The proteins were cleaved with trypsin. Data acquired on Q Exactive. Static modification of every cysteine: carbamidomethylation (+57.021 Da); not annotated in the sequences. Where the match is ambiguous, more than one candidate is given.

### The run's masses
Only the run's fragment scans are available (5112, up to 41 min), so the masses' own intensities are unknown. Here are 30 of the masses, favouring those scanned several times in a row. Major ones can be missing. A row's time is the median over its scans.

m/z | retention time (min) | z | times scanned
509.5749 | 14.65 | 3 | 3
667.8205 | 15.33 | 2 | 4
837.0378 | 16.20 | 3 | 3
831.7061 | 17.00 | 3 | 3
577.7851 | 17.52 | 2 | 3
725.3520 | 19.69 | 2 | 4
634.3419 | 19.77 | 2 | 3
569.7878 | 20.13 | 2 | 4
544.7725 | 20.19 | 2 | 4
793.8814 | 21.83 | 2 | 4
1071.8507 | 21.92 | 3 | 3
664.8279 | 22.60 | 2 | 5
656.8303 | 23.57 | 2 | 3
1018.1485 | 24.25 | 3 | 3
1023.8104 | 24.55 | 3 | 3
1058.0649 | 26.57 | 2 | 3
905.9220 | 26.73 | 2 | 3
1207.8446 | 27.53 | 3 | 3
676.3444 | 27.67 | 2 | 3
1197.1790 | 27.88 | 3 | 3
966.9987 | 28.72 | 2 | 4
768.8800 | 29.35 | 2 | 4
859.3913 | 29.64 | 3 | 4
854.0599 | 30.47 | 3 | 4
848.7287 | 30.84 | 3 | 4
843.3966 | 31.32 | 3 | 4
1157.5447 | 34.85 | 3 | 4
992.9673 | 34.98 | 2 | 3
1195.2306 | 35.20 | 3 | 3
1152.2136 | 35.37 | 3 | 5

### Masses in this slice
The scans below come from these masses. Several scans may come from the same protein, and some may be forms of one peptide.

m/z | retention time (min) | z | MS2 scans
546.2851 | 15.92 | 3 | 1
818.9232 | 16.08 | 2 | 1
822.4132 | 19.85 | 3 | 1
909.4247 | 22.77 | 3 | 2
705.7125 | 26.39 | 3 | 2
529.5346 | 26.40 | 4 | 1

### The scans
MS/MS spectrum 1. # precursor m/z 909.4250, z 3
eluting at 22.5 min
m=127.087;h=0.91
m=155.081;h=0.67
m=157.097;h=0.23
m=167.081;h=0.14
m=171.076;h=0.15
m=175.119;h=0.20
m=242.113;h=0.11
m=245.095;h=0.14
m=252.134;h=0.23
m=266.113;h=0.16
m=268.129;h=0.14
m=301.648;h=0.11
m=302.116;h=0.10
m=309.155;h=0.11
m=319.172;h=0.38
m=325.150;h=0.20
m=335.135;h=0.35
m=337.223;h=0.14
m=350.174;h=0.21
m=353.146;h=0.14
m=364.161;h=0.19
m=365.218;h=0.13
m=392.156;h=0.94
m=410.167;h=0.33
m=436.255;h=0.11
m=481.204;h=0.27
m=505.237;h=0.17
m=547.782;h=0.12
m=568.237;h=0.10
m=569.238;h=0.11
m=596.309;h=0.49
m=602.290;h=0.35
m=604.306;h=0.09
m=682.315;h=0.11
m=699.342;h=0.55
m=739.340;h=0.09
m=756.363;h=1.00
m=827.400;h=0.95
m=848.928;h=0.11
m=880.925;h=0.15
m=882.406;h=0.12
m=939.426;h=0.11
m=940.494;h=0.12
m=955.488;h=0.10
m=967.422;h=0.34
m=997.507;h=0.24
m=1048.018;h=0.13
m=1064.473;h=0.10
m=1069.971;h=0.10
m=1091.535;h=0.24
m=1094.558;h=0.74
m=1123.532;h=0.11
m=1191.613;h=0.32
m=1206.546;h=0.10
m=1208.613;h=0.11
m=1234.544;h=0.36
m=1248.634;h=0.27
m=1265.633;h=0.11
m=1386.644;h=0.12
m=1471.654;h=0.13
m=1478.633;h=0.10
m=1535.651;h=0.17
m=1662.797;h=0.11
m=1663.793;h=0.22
Top hit: (pyro)-QGPSGSSGERGPPGPM(ox)GPPGIAGPPGESGR
Assignment confidence: near certain
Assignments:
m=127.087;h=0.91 (int. GP-CO)
m=155.081;h=0.67 (int. GP)
m=157.097;h=0.23 (?)
m=167.081;h=0.14 (?)
m=171.076;h=0.15 (?)
m=175.119;h=0.20 (y1+)
m=242.113;h=0.11 (int. GPS)
m=245.095;h=0.14 (int. PM(ox))
m=252.134;h=0.23 (int. GPP)
m=266.113;h=0.16 (b3+)
m=268.129;h=0.14 (?)
m=301.648;h=0.11 (y6++)
m=302.116;h=0.10 (int. GPM(ox))
m=309.155;h=0.11 (int. GPPG)
m=319.172;h=0.38 (y3+)
m=325.150;h=0.20 (a4+)
m=335.135;h=0.35 (b4-H2O+)
m=337.223;h=0.14 (?)
m=350.174;h=0.21 (y7++)
m=353.146;h=0.14 (b4+)
m=364.161;h=0.19 (?)
m=365.218;h=0.13 (int. PPGI)
m=392.156;h=0.94 (b5-H2O+)
m=410.167;h=0.33 (b5+)
m=436.255;h=0.11 (int. PPGIA)
m=481.204;h=0.27 (?)
m=505.237;h=0.17 (y5+)
m=547.782;h=0.12 (y12++)
m=568.237;h=0.10 (?)
m=569.238;h=0.11 (?)
m=596.309;h=0.49 (y13++)
m=602.290;h=0.35 (y6+)
m=604.306;h=0.09 (?)
m=682.315;h=0.11 (y7-NH3+)
m=699.342;h=0.55 (y7+)
m=739.340;h=0.09 (y8-NH3+)
m=756.363;h=1.00 (y8+)
m=827.400;h=0.95 (y9+)
m=848.928;h=0.11 (?)
m=880.925;h=0.15 (?)
m=882.406;h=0.12 (?)
m=939.426;h=0.11 (?)
m=940.494;h=0.12 (?)
m=955.488;h=0.10 (?)
m=967.422;h=0.34 (?)
m=997.507;h=0.24 (y11+)
m=1048.018;h=0.13 (?)
m=1064.473;h=0.10 (?)
m=1069.971;h=0.10 (?)
m=1091.535;h=0.24 (?)
m=1094.558;h=0.74 (y12+)
m=1123.532;h=0.11 (?)
m=1191.613;h=0.32 (y13+)
m=1206.546;h=0.10 (a14+)
m=1208.613;h=0.11 (?)
m=1234.544;h=0.36 (b14+)
m=1248.634;h=0.27 (y14+)
m=1265.633;h=0.11 (?)
m=1386.644;h=0.12 (?)
m=1471.654;h=0.13 (b17-CH4SO+)
m=1478.633;h=0.10 (b16+)
m=1535.651;h=0.17 (b17+)
m=1662.797;h=0.11 (?)
m=1663.793;h=0.22 (?)

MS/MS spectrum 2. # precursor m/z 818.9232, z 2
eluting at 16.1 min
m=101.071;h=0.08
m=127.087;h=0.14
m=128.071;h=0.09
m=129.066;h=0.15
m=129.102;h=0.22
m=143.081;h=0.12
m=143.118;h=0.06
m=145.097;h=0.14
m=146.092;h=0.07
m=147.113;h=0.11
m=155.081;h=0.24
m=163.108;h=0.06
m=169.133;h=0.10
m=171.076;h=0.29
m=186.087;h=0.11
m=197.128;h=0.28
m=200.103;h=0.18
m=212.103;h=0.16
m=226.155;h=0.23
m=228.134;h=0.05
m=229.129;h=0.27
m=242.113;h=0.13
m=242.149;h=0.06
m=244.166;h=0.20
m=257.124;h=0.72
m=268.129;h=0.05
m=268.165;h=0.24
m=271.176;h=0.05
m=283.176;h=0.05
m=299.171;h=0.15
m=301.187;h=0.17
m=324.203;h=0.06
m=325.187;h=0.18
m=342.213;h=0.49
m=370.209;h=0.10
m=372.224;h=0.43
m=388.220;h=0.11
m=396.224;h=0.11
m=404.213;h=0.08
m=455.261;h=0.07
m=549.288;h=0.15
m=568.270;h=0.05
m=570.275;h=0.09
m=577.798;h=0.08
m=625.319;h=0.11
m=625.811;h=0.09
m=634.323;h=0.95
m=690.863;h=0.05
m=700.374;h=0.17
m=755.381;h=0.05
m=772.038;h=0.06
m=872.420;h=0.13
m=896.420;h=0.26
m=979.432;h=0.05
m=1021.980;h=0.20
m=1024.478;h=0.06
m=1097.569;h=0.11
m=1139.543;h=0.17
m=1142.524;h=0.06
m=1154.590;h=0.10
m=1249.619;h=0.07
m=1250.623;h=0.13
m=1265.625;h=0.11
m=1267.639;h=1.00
Top hit: GAAGIPGPKGDRGDSGPK
Assignment confidence: very likely
Assignments:
m=101.071;h=0.08 (a2+)
m=127.087;h=0.14 (?)
m=128.071;h=0.09 (?)
m=129.066;h=0.15 (b2+)
m=129.102;h=0.22 (y1-H2O+)
m=143.081;h=0.12 (?)
m=143.118;h=0.06 (?)
m=145.097;h=0.14 (?)
m=146.092;h=0.07 (?)
m=147.113;h=0.11 (y1+)
m=155.081;h=0.24 (?)
m=163.108;h=0.06 (?)
m=169.133;h=0.10 (?)
m=171.076;h=0.29 (?)
m=186.087;h=0.11 (?)
m=197.128;h=0.28 (?)
m=200.103;h=0.18 (b3+)
m=212.103;h=0.16 (?)
m=226.155;h=0.23 (y2-H2O+)
m=228.134;h=0.05 (?)
m=229.129;h=0.27 (a4+)
m=242.113;h=0.13 (int. SGP)
m=242.149;h=0.06 (int. AGI)
m=244.166;h=0.20 (y2+)
m=257.124;h=0.72 (b4+)
m=268.129;h=0.05 (?)
m=268.165;h=0.24 (int. GIP)
m=271.176;h=0.05 (?)
m=283.176;h=0.05 (y3-H2O+)
m=299.171;h=0.15 (?)
m=301.187;h=0.17 (y3+)
m=324.203;h=0.06 (?)
m=325.187;h=0.18 (int. GIPG)
m=342.213;h=0.49 (a5+)
m=370.209;h=0.10 (b5+)
m=372.224;h=0.43 (?)
m=388.220;h=0.11 (y4+)
m=396.224;h=0.11 (?)
m=404.213;h=0.08 (?)
m=455.261;h=0.07 (?)
m=549.288;h=0.15 (?)
m=568.270;h=0.05 (?)
m=570.275;h=0.09 (?)
m=577.798;h=0.08 (?)
m=625.319;h=0.11 (b14++)
m=625.811;h=0.09 (y13-NH3++)
m=634.323;h=0.95 (y13++)
m=690.863;h=0.05 (y14++)
m=700.374;h=0.17 (?)
m=755.381;h=0.05 (?)
m=772.038;h=0.06 (?)
m=872.420;h=0.13 (?)
m=896.420;h=0.26 (?)
m=979.432;h=0.05 (?)
m=1021.980;h=0.20 (?)
m=1024.478;h=0.06 (?)
m=1097.569;h=0.11 (?)
m=1139.543;h=0.17 (?)
m=1142.524;h=0.06 (?)
m=1154.590;h=0.10 (?)
m=1249.619;h=0.07 (b14+)
m=1250.623;h=0.13 (y13-NH3+)
m=1265.625;h=0.11 (?)
m=1267.639;h=1.00 (y13+)

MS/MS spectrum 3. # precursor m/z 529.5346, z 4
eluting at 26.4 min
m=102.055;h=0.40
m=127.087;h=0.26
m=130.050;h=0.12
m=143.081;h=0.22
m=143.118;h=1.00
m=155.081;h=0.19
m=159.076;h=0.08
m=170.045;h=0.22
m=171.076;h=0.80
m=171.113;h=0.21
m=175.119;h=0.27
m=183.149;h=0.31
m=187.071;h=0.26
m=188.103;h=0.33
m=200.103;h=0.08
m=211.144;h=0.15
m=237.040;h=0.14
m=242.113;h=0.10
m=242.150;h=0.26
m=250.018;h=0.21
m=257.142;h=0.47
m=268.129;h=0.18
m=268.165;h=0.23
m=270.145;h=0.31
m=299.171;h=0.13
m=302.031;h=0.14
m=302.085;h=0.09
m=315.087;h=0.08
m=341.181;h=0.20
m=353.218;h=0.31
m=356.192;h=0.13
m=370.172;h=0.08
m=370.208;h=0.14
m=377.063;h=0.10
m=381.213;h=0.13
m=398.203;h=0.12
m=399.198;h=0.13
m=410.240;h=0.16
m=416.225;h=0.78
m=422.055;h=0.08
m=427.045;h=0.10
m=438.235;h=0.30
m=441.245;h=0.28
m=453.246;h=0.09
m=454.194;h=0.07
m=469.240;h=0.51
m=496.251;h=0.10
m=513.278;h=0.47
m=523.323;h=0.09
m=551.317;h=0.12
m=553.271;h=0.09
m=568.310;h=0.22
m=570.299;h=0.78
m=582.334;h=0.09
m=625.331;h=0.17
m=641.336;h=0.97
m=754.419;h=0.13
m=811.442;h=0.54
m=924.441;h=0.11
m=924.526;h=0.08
Top hit: GIPGVSGSVGEPGPIGISGPPGAR
Assignment confidence: very likely
Assignments:
m=102.055;h=0.40 (immonium E)
m=127.087;h=0.26 (?)
m=130.050;h=0.12 (?)
m=143.081;h=0.22 (?)
m=143.118;h=1.00 (a2+)
m=155.081;h=0.19 (?)
m=159.076;h=0.08 (?)
m=170.045;h=0.22 (?)
m=171.076;h=0.80 (?)
m=171.113;h=0.21 (b2+)
m=175.119;h=0.27 (y1+)
m=183.149;h=0.31 (?)
m=187.071;h=0.26 (?)
m=188.103;h=0.33 (?)
m=200.103;h=0.08 (?)
m=211.144;h=0.15 (?)
m=237.040;h=0.14 (?)
m=242.113;h=0.10 (int. SGP)
m=242.150;h=0.26 (?)
m=250.018;h=0.21 (?)
m=257.142;h=0.47 (?)
m=268.129;h=0.18 (?)
m=268.165;h=0.23 (b3+)
m=270.145;h=0.31 (?)
m=299.171;h=0.13 (?)
m=302.031;h=0.14 (?)
m=302.085;h=0.09 (?)
m=315.087;h=0.08 (?)
m=341.181;h=0.20 (int. PGVS)
m=353.218;h=0.31 (?)
m=356.192;h=0.13 (?)
m=370.172;h=0.08 (?)
m=370.208;h=0.14 (?)
m=377.063;h=0.10 (?)
m=381.213;h=0.13 (?)
m=398.203;h=0.12 (int. PGVSG)
m=399.198;h=0.13 (?)
m=410.240;h=0.16 (?)
m=416.225;h=0.78 (?)
m=422.055;h=0.08 (?)
m=427.045;h=0.10 (?)
m=438.235;h=0.30 (?)
m=441.245;h=0.28 (?)
m=453.246;h=0.09 (?)
m=454.194;h=0.07 (?)
m=469.240;h=0.51 (?)
m=496.251;h=0.10 (?)
m=513.278;h=0.47 (?)
m=523.323;h=0.09 (?)
m=551.317;h=0.12 (?)
m=553.271;h=0.09 (?)
m=568.310;h=0.22 (b7+)
m=570.299;h=0.78 (?)
m=582.334;h=0.09 (?)
m=625.331;h=0.17 (?)
m=641.336;h=0.97 (y7+)
m=754.419;h=0.13 (?)
m=811.442;h=0.54 (?)
m=924.441;h=0.11 (?)
m=924.526;h=0.08 (y10+)

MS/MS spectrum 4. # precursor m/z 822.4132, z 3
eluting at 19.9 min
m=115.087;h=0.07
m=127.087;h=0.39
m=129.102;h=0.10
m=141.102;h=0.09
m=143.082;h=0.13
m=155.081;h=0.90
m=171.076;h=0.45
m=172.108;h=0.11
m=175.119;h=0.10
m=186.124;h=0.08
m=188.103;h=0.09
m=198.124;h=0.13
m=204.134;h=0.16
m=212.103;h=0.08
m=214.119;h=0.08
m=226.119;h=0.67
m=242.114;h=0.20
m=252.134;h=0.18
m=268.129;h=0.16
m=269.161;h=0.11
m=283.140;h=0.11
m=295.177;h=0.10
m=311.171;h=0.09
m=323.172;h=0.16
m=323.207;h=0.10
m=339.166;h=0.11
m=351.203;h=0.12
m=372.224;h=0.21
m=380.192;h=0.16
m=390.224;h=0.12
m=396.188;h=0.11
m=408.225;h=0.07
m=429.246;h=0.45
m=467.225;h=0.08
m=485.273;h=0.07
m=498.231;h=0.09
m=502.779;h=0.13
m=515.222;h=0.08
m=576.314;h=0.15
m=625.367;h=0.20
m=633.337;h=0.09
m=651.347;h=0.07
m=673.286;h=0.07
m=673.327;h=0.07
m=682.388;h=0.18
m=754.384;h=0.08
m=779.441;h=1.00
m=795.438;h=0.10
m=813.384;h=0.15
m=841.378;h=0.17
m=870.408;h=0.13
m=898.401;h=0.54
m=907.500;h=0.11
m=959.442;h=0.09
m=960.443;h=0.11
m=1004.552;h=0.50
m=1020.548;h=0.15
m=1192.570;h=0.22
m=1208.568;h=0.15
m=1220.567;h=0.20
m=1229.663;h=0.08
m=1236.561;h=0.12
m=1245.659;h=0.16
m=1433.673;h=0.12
Top hit: GDRGETGPSGPPGAPGAPGAPGPVGPAGK
Assignment confidence: very likely
Assignments:
m=115.087;h=0.07 (?)
m=127.087;h=0.39 (?)
m=129.102;h=0.10 (y1-H2O+)
m=141.102;h=0.09 (?)
m=143.082;h=0.13 (?)
m=155.081;h=0.90 (?)
m=171.076;h=0.45 (?)
m=172.108;h=0.11 (?)
m=175.119;h=0.10 (?)
m=186.124;h=0.08 (y2-H2O+)
m=188.103;h=0.09 (?)
m=198.124;h=0.13 (?)
m=204.134;h=0.16 (y2+)
m=212.103;h=0.08 (?)
m=214.119;h=0.08 (?)
m=226.119;h=0.67 (int. PGA)
m=242.114;h=0.20 (int. GPS)
m=252.134;h=0.18 (int. GPP)
m=268.129;h=0.16 (?)
m=269.161;h=0.11 (?)
m=283.140;h=0.11 (int. GAPG)
m=295.177;h=0.10 (?)
m=311.171;h=0.09 (int. GPVG)
m=323.172;h=0.16 (int. PPGA)
m=323.207;h=0.10 (?)
m=339.166;h=0.11 (int. PSGP)
m=351.203;h=0.12 (int. PGPV)
m=372.224;h=0.21 (y4+)
m=380.192;h=0.16 (int. PGAPG)
m=390.224;h=0.12 (y9++)
m=396.188;h=0.11 (?)
m=408.225;h=0.07 (int. PGPVG)
m=429.246;h=0.45 (y5+)
m=467.225;h=0.08 (?)
m=485.273;h=0.07 (?)
m=498.231;h=0.09 (?)
m=502.779;h=0.13 (y12++)
m=515.222;h=0.08 (b5+)
m=576.314;h=0.15 (?)
m=625.367;h=0.20 (y7+)
m=633.337;h=0.09 (?)
m=651.347;h=0.07 (?)
m=673.286;h=0.07 (b7+)
m=673.327;h=0.07 (?)
m=682.388;h=0.18 (y8+)
m=754.384;h=0.08 (?)
m=779.441;h=1.00 (y9+)
m=795.438;h=0.10 (?)
m=813.384;h=0.15 (?)
m=841.378;h=0.17 (?)
m=870.408;h=0.13 (?)
m=898.401;h=0.54 (?)
m=907.500;h=0.11 (y11+)
m=959.442;h=0.09 (?)
m=960.443;h=0.11 (?)
m=1004.552;h=0.50 (y12+)
m=1020.548;h=0.15 (?)
m=1192.570;h=0.22 (?)
m=1208.568;h=0.15 (a14+)
m=1220.567;h=0.20 (?)
m=1229.663;h=0.08 (y15+)
m=1236.561;h=0.12 (b14+)
m=1245.659;h=0.16 (?)
m=1433.673;h=0.12 (?)

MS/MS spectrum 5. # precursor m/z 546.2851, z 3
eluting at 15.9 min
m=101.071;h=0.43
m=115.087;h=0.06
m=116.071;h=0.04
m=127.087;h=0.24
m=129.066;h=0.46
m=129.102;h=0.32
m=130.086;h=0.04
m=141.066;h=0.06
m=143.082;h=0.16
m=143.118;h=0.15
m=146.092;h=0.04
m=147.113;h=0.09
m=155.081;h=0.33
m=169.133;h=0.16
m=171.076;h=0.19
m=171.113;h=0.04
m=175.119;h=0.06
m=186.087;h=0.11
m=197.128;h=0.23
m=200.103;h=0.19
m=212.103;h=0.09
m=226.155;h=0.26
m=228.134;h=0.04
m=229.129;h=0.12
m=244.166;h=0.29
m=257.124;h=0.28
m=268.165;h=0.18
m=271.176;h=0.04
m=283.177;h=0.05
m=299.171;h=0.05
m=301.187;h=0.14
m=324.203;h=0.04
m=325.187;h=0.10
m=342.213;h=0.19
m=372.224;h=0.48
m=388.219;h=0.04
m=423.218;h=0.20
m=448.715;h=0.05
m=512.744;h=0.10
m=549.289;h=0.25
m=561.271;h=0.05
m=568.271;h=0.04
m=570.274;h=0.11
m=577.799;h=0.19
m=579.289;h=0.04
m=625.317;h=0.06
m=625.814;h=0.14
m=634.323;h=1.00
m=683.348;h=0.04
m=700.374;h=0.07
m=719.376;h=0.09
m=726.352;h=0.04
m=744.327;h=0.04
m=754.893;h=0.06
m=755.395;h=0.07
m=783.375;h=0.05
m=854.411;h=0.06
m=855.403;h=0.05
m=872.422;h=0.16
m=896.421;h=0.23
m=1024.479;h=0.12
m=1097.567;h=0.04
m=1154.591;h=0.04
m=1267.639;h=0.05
Same neutral mass as scan 2, in a different charge state and at about the same time. Recurring here: that scan's b4+, b14++, y1+, y2+, y3+, y4+, y13+ and y13++.
Top hit: GAAGIPGPKGDRGDSGPK
Assignment confidence: very likely
Assignments:
m=101.071;h=0.43 (a2+)
m=115.087;h=0.06 (?)
m=116.071;h=0.04 (?)
m=127.087;h=0.24 (?)
m=129.066;h=0.46 (b2+)
m=129.102;h=0.32 (y1-H2O+)
m=130.086;h=0.04 (y1-NH3+)
m=141.066;h=0.06 (?)
m=143.082;h=0.16 (?)
m=143.118;h=0.15 (?)
m=146.092;h=0.04 (?)
m=147.113;h=0.09 (y1+)
m=155.081;h=0.33 (?)
m=169.133;h=0.16 (?)
m=171.076;h=0.19 (?)
m=171.113;h=0.04 (?)
m=175.119;h=0.06 (?)
m=186.087;h=0.11 (?)
m=197.128;h=0.23 (?)
m=200.103;h=0.19 (b3+)
m=212.103;h=0.09 (?)
m=226.155;h=0.26 (y2-H2O+)
m=228.134;h=0.04 (?)
m=229.129;h=0.12 (a4+)
m=244.166;h=0.29 (y2+)
m=257.124;h=0.28 (b4+)
m=268.165;h=0.18 (int. GIP)
m=271.176;h=0.04 (?)
m=283.177;h=0.05 (y3-H2O+)
m=299.171;h=0.05 (?)
m=301.187;h=0.14 (y3+)
m=324.203;h=0.04 (?)
m=325.187;h=0.10 (int. GIPG)
m=342.213;h=0.19 (?)
m=372.224;h=0.48 (?)
m=388.219;h=0.04 (y4+)
m=423.218;h=0.20 (?)
m=448.715;h=0.05 (?)
m=512.744;h=0.10 (?)
m=549.289;h=0.25 (?)
m=561.271;h=0.05 (?)
m=568.271;h=0.04 (?)
m=570.274;h=0.11 (?)
m=577.799;h=0.19 (?)
m=579.289;h=0.04 (?)
m=625.317;h=0.06 (b14++)
m=625.814;h=0.14 (y13-NH3++)
m=634.323;h=1.00 (y13++)
m=683.348;h=0.04 (?)
m=700.374;h=0.07 (?)
m=719.376;h=0.09 (y15++)
m=726.352;h=0.04 (?)
m=744.327;h=0.04 (?)
m=754.893;h=0.06 (y16++)
m=755.395;h=0.07 (y16++ iso1)
m=783.375;h=0.05 (?)
m=854.411;h=0.06 (?)
m=855.403;h=0.05 (?)
m=872.422;h=0.16 (?)
m=896.421;h=0.23 (?)
m=1024.479;h=0.12 (?)
m=1097.567;h=0.04 (?)
m=1154.591;h=0.04 (?)
m=1267.639;h=0.05 (y13+)

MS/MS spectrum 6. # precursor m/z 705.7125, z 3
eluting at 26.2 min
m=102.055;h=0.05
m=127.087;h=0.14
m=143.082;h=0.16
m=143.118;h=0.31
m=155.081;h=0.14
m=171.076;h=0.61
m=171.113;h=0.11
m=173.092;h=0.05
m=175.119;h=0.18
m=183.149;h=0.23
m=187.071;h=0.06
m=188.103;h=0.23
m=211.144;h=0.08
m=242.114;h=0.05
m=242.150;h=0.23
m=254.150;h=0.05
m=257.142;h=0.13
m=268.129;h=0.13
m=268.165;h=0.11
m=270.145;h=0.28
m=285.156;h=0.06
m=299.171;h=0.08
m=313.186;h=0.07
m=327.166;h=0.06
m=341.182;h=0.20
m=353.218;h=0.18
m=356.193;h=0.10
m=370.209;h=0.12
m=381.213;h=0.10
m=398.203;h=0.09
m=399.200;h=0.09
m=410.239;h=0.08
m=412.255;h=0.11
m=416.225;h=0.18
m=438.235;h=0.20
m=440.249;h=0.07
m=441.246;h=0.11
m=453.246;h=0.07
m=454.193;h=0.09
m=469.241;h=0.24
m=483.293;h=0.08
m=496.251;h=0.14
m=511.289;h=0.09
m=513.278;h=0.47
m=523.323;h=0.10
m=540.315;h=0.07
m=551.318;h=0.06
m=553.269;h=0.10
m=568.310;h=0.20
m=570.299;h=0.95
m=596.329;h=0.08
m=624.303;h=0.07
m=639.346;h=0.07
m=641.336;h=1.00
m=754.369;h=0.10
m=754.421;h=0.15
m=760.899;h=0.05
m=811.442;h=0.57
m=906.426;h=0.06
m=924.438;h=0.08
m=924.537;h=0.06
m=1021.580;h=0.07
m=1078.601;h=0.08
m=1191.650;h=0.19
Same neutral mass as scan 3, at another charge and at about the same time. The peaks in common include that scan's b2+, b3+, b7+, y1+, y7+ and y10+.
Top hit: GIPGVSGSVGEPGPIGISGPPGAR
Assignment confidence: very likely
Assignments:
m=102.055;h=0.05 (immonium E)
m=127.087;h=0.14 (?)
m=143.082;h=0.16 (?)
m=143.118;h=0.31 (a2+)
m=155.081;h=0.14 (?)
m=171.076;h=0.61 (?)
m=171.113;h=0.11 (b2+)
m=173.092;h=0.05 (?)
m=175.119;h=0.18 (y1+)
m=183.149;h=0.23 (?)
m=187.071;h=0.06 (?)
m=188.103;h=0.23 (?)
m=211.144;h=0.08 (?)
m=242.114;h=0.05 (int. SGP)
m=242.150;h=0.23 (?)
m=254.150;h=0.05 (int. PGV)
m=257.142;h=0.13 (?)
m=268.129;h=0.13 (?)
m=268.165;h=0.11 (b3+)
m=270.145;h=0.28 (?)
m=285.156;h=0.06 (?)
m=299.171;h=0.08 (?)
m=313.186;h=0.07 (?)
m=327.166;h=0.06 (?)
m=341.182;h=0.20 (int. PGVS)
m=353.218;h=0.18 (?)
m=356.193;h=0.10 (?)
m=370.209;h=0.12 (?)
m=381.213;h=0.10 (?)
m=398.203;h=0.09 (int. PGVSG)
m=399.200;h=0.09 (?)
m=410.239;h=0.08 (?)
m=412.255;h=0.11 (?)
m=416.225;h=0.18 (?)
m=438.235;h=0.20 (?)
m=440.249;h=0.07 (?)
m=441.246;h=0.11 (?)
m=453.246;h=0.07 (?)
m=454.193;h=0.09 (?)
m=469.241;h=0.24 (?)
m=483.293;h=0.08 (a6+)
m=496.251;h=0.14 (?)
m=511.289;h=0.09 (b6+)
m=513.278;h=0.47 (?)
m=523.323;h=0.10 (?)
m=540.315;h=0.07 (a7+)
m=551.318;h=0.06 (?)
m=553.269;h=0.10 (?)
m=568.310;h=0.20 (b7+)
m=570.299;h=0.95 (?)
m=596.329;h=0.08 (?)
m=624.303;h=0.07 (?)
m=639.346;h=0.07 (?)
m=641.336;h=1.00 (y7+)
m=754.369;h=0.10 (?)
m=754.421;h=0.15 (?)
m=760.899;h=0.05 (?)
m=811.442;h=0.57 (?)
m=906.426;h=0.06 (?)
m=924.438;h=0.08 (?)
m=924.537;h=0.06 (y10+)
m=1021.580;h=0.07 (y11+)
m=1078.601;h=0.08 (y12+)
m=1191.650;h=0.19 (?)

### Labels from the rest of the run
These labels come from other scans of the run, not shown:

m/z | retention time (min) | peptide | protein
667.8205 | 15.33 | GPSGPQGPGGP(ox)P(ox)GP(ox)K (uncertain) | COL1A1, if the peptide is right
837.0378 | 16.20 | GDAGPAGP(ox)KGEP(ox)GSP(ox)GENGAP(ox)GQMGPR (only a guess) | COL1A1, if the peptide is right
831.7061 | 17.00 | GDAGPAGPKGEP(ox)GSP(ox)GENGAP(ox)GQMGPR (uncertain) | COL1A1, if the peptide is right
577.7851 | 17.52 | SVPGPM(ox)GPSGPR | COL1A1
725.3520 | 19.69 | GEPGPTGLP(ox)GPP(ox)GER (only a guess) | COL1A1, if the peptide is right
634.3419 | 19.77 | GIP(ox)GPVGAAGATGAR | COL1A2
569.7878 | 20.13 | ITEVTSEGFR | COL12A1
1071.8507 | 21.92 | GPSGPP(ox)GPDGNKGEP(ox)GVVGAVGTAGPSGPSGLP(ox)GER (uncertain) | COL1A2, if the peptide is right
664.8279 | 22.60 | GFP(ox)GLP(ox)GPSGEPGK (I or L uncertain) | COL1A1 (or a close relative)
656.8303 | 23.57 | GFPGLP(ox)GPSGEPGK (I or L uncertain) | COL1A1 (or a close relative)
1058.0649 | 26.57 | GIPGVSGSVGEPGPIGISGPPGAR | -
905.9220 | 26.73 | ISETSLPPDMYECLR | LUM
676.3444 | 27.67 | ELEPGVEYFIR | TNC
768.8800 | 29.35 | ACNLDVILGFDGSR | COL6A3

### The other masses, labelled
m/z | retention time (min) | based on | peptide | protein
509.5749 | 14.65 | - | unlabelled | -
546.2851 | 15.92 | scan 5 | GAAGIPGPKGDRGDSGPK | -
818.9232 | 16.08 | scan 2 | GAAGIPGPKGDRGDSGPK | -
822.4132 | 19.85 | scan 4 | GDRGETGPSGPPGAPGAPGAPGPVGPAGK | -
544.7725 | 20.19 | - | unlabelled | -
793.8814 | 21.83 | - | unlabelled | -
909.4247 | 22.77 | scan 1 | (pyro)-QGPSGSSGERGPPGPM(ox)GPPGIAGPPGESGR | -
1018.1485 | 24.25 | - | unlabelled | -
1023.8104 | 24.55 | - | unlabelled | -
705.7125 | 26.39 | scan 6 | GIPGVSGSVGEPGPIGISGPPGAR | -
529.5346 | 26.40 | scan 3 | GIPGVSGSVGEPGPIGISGPPGAR | -
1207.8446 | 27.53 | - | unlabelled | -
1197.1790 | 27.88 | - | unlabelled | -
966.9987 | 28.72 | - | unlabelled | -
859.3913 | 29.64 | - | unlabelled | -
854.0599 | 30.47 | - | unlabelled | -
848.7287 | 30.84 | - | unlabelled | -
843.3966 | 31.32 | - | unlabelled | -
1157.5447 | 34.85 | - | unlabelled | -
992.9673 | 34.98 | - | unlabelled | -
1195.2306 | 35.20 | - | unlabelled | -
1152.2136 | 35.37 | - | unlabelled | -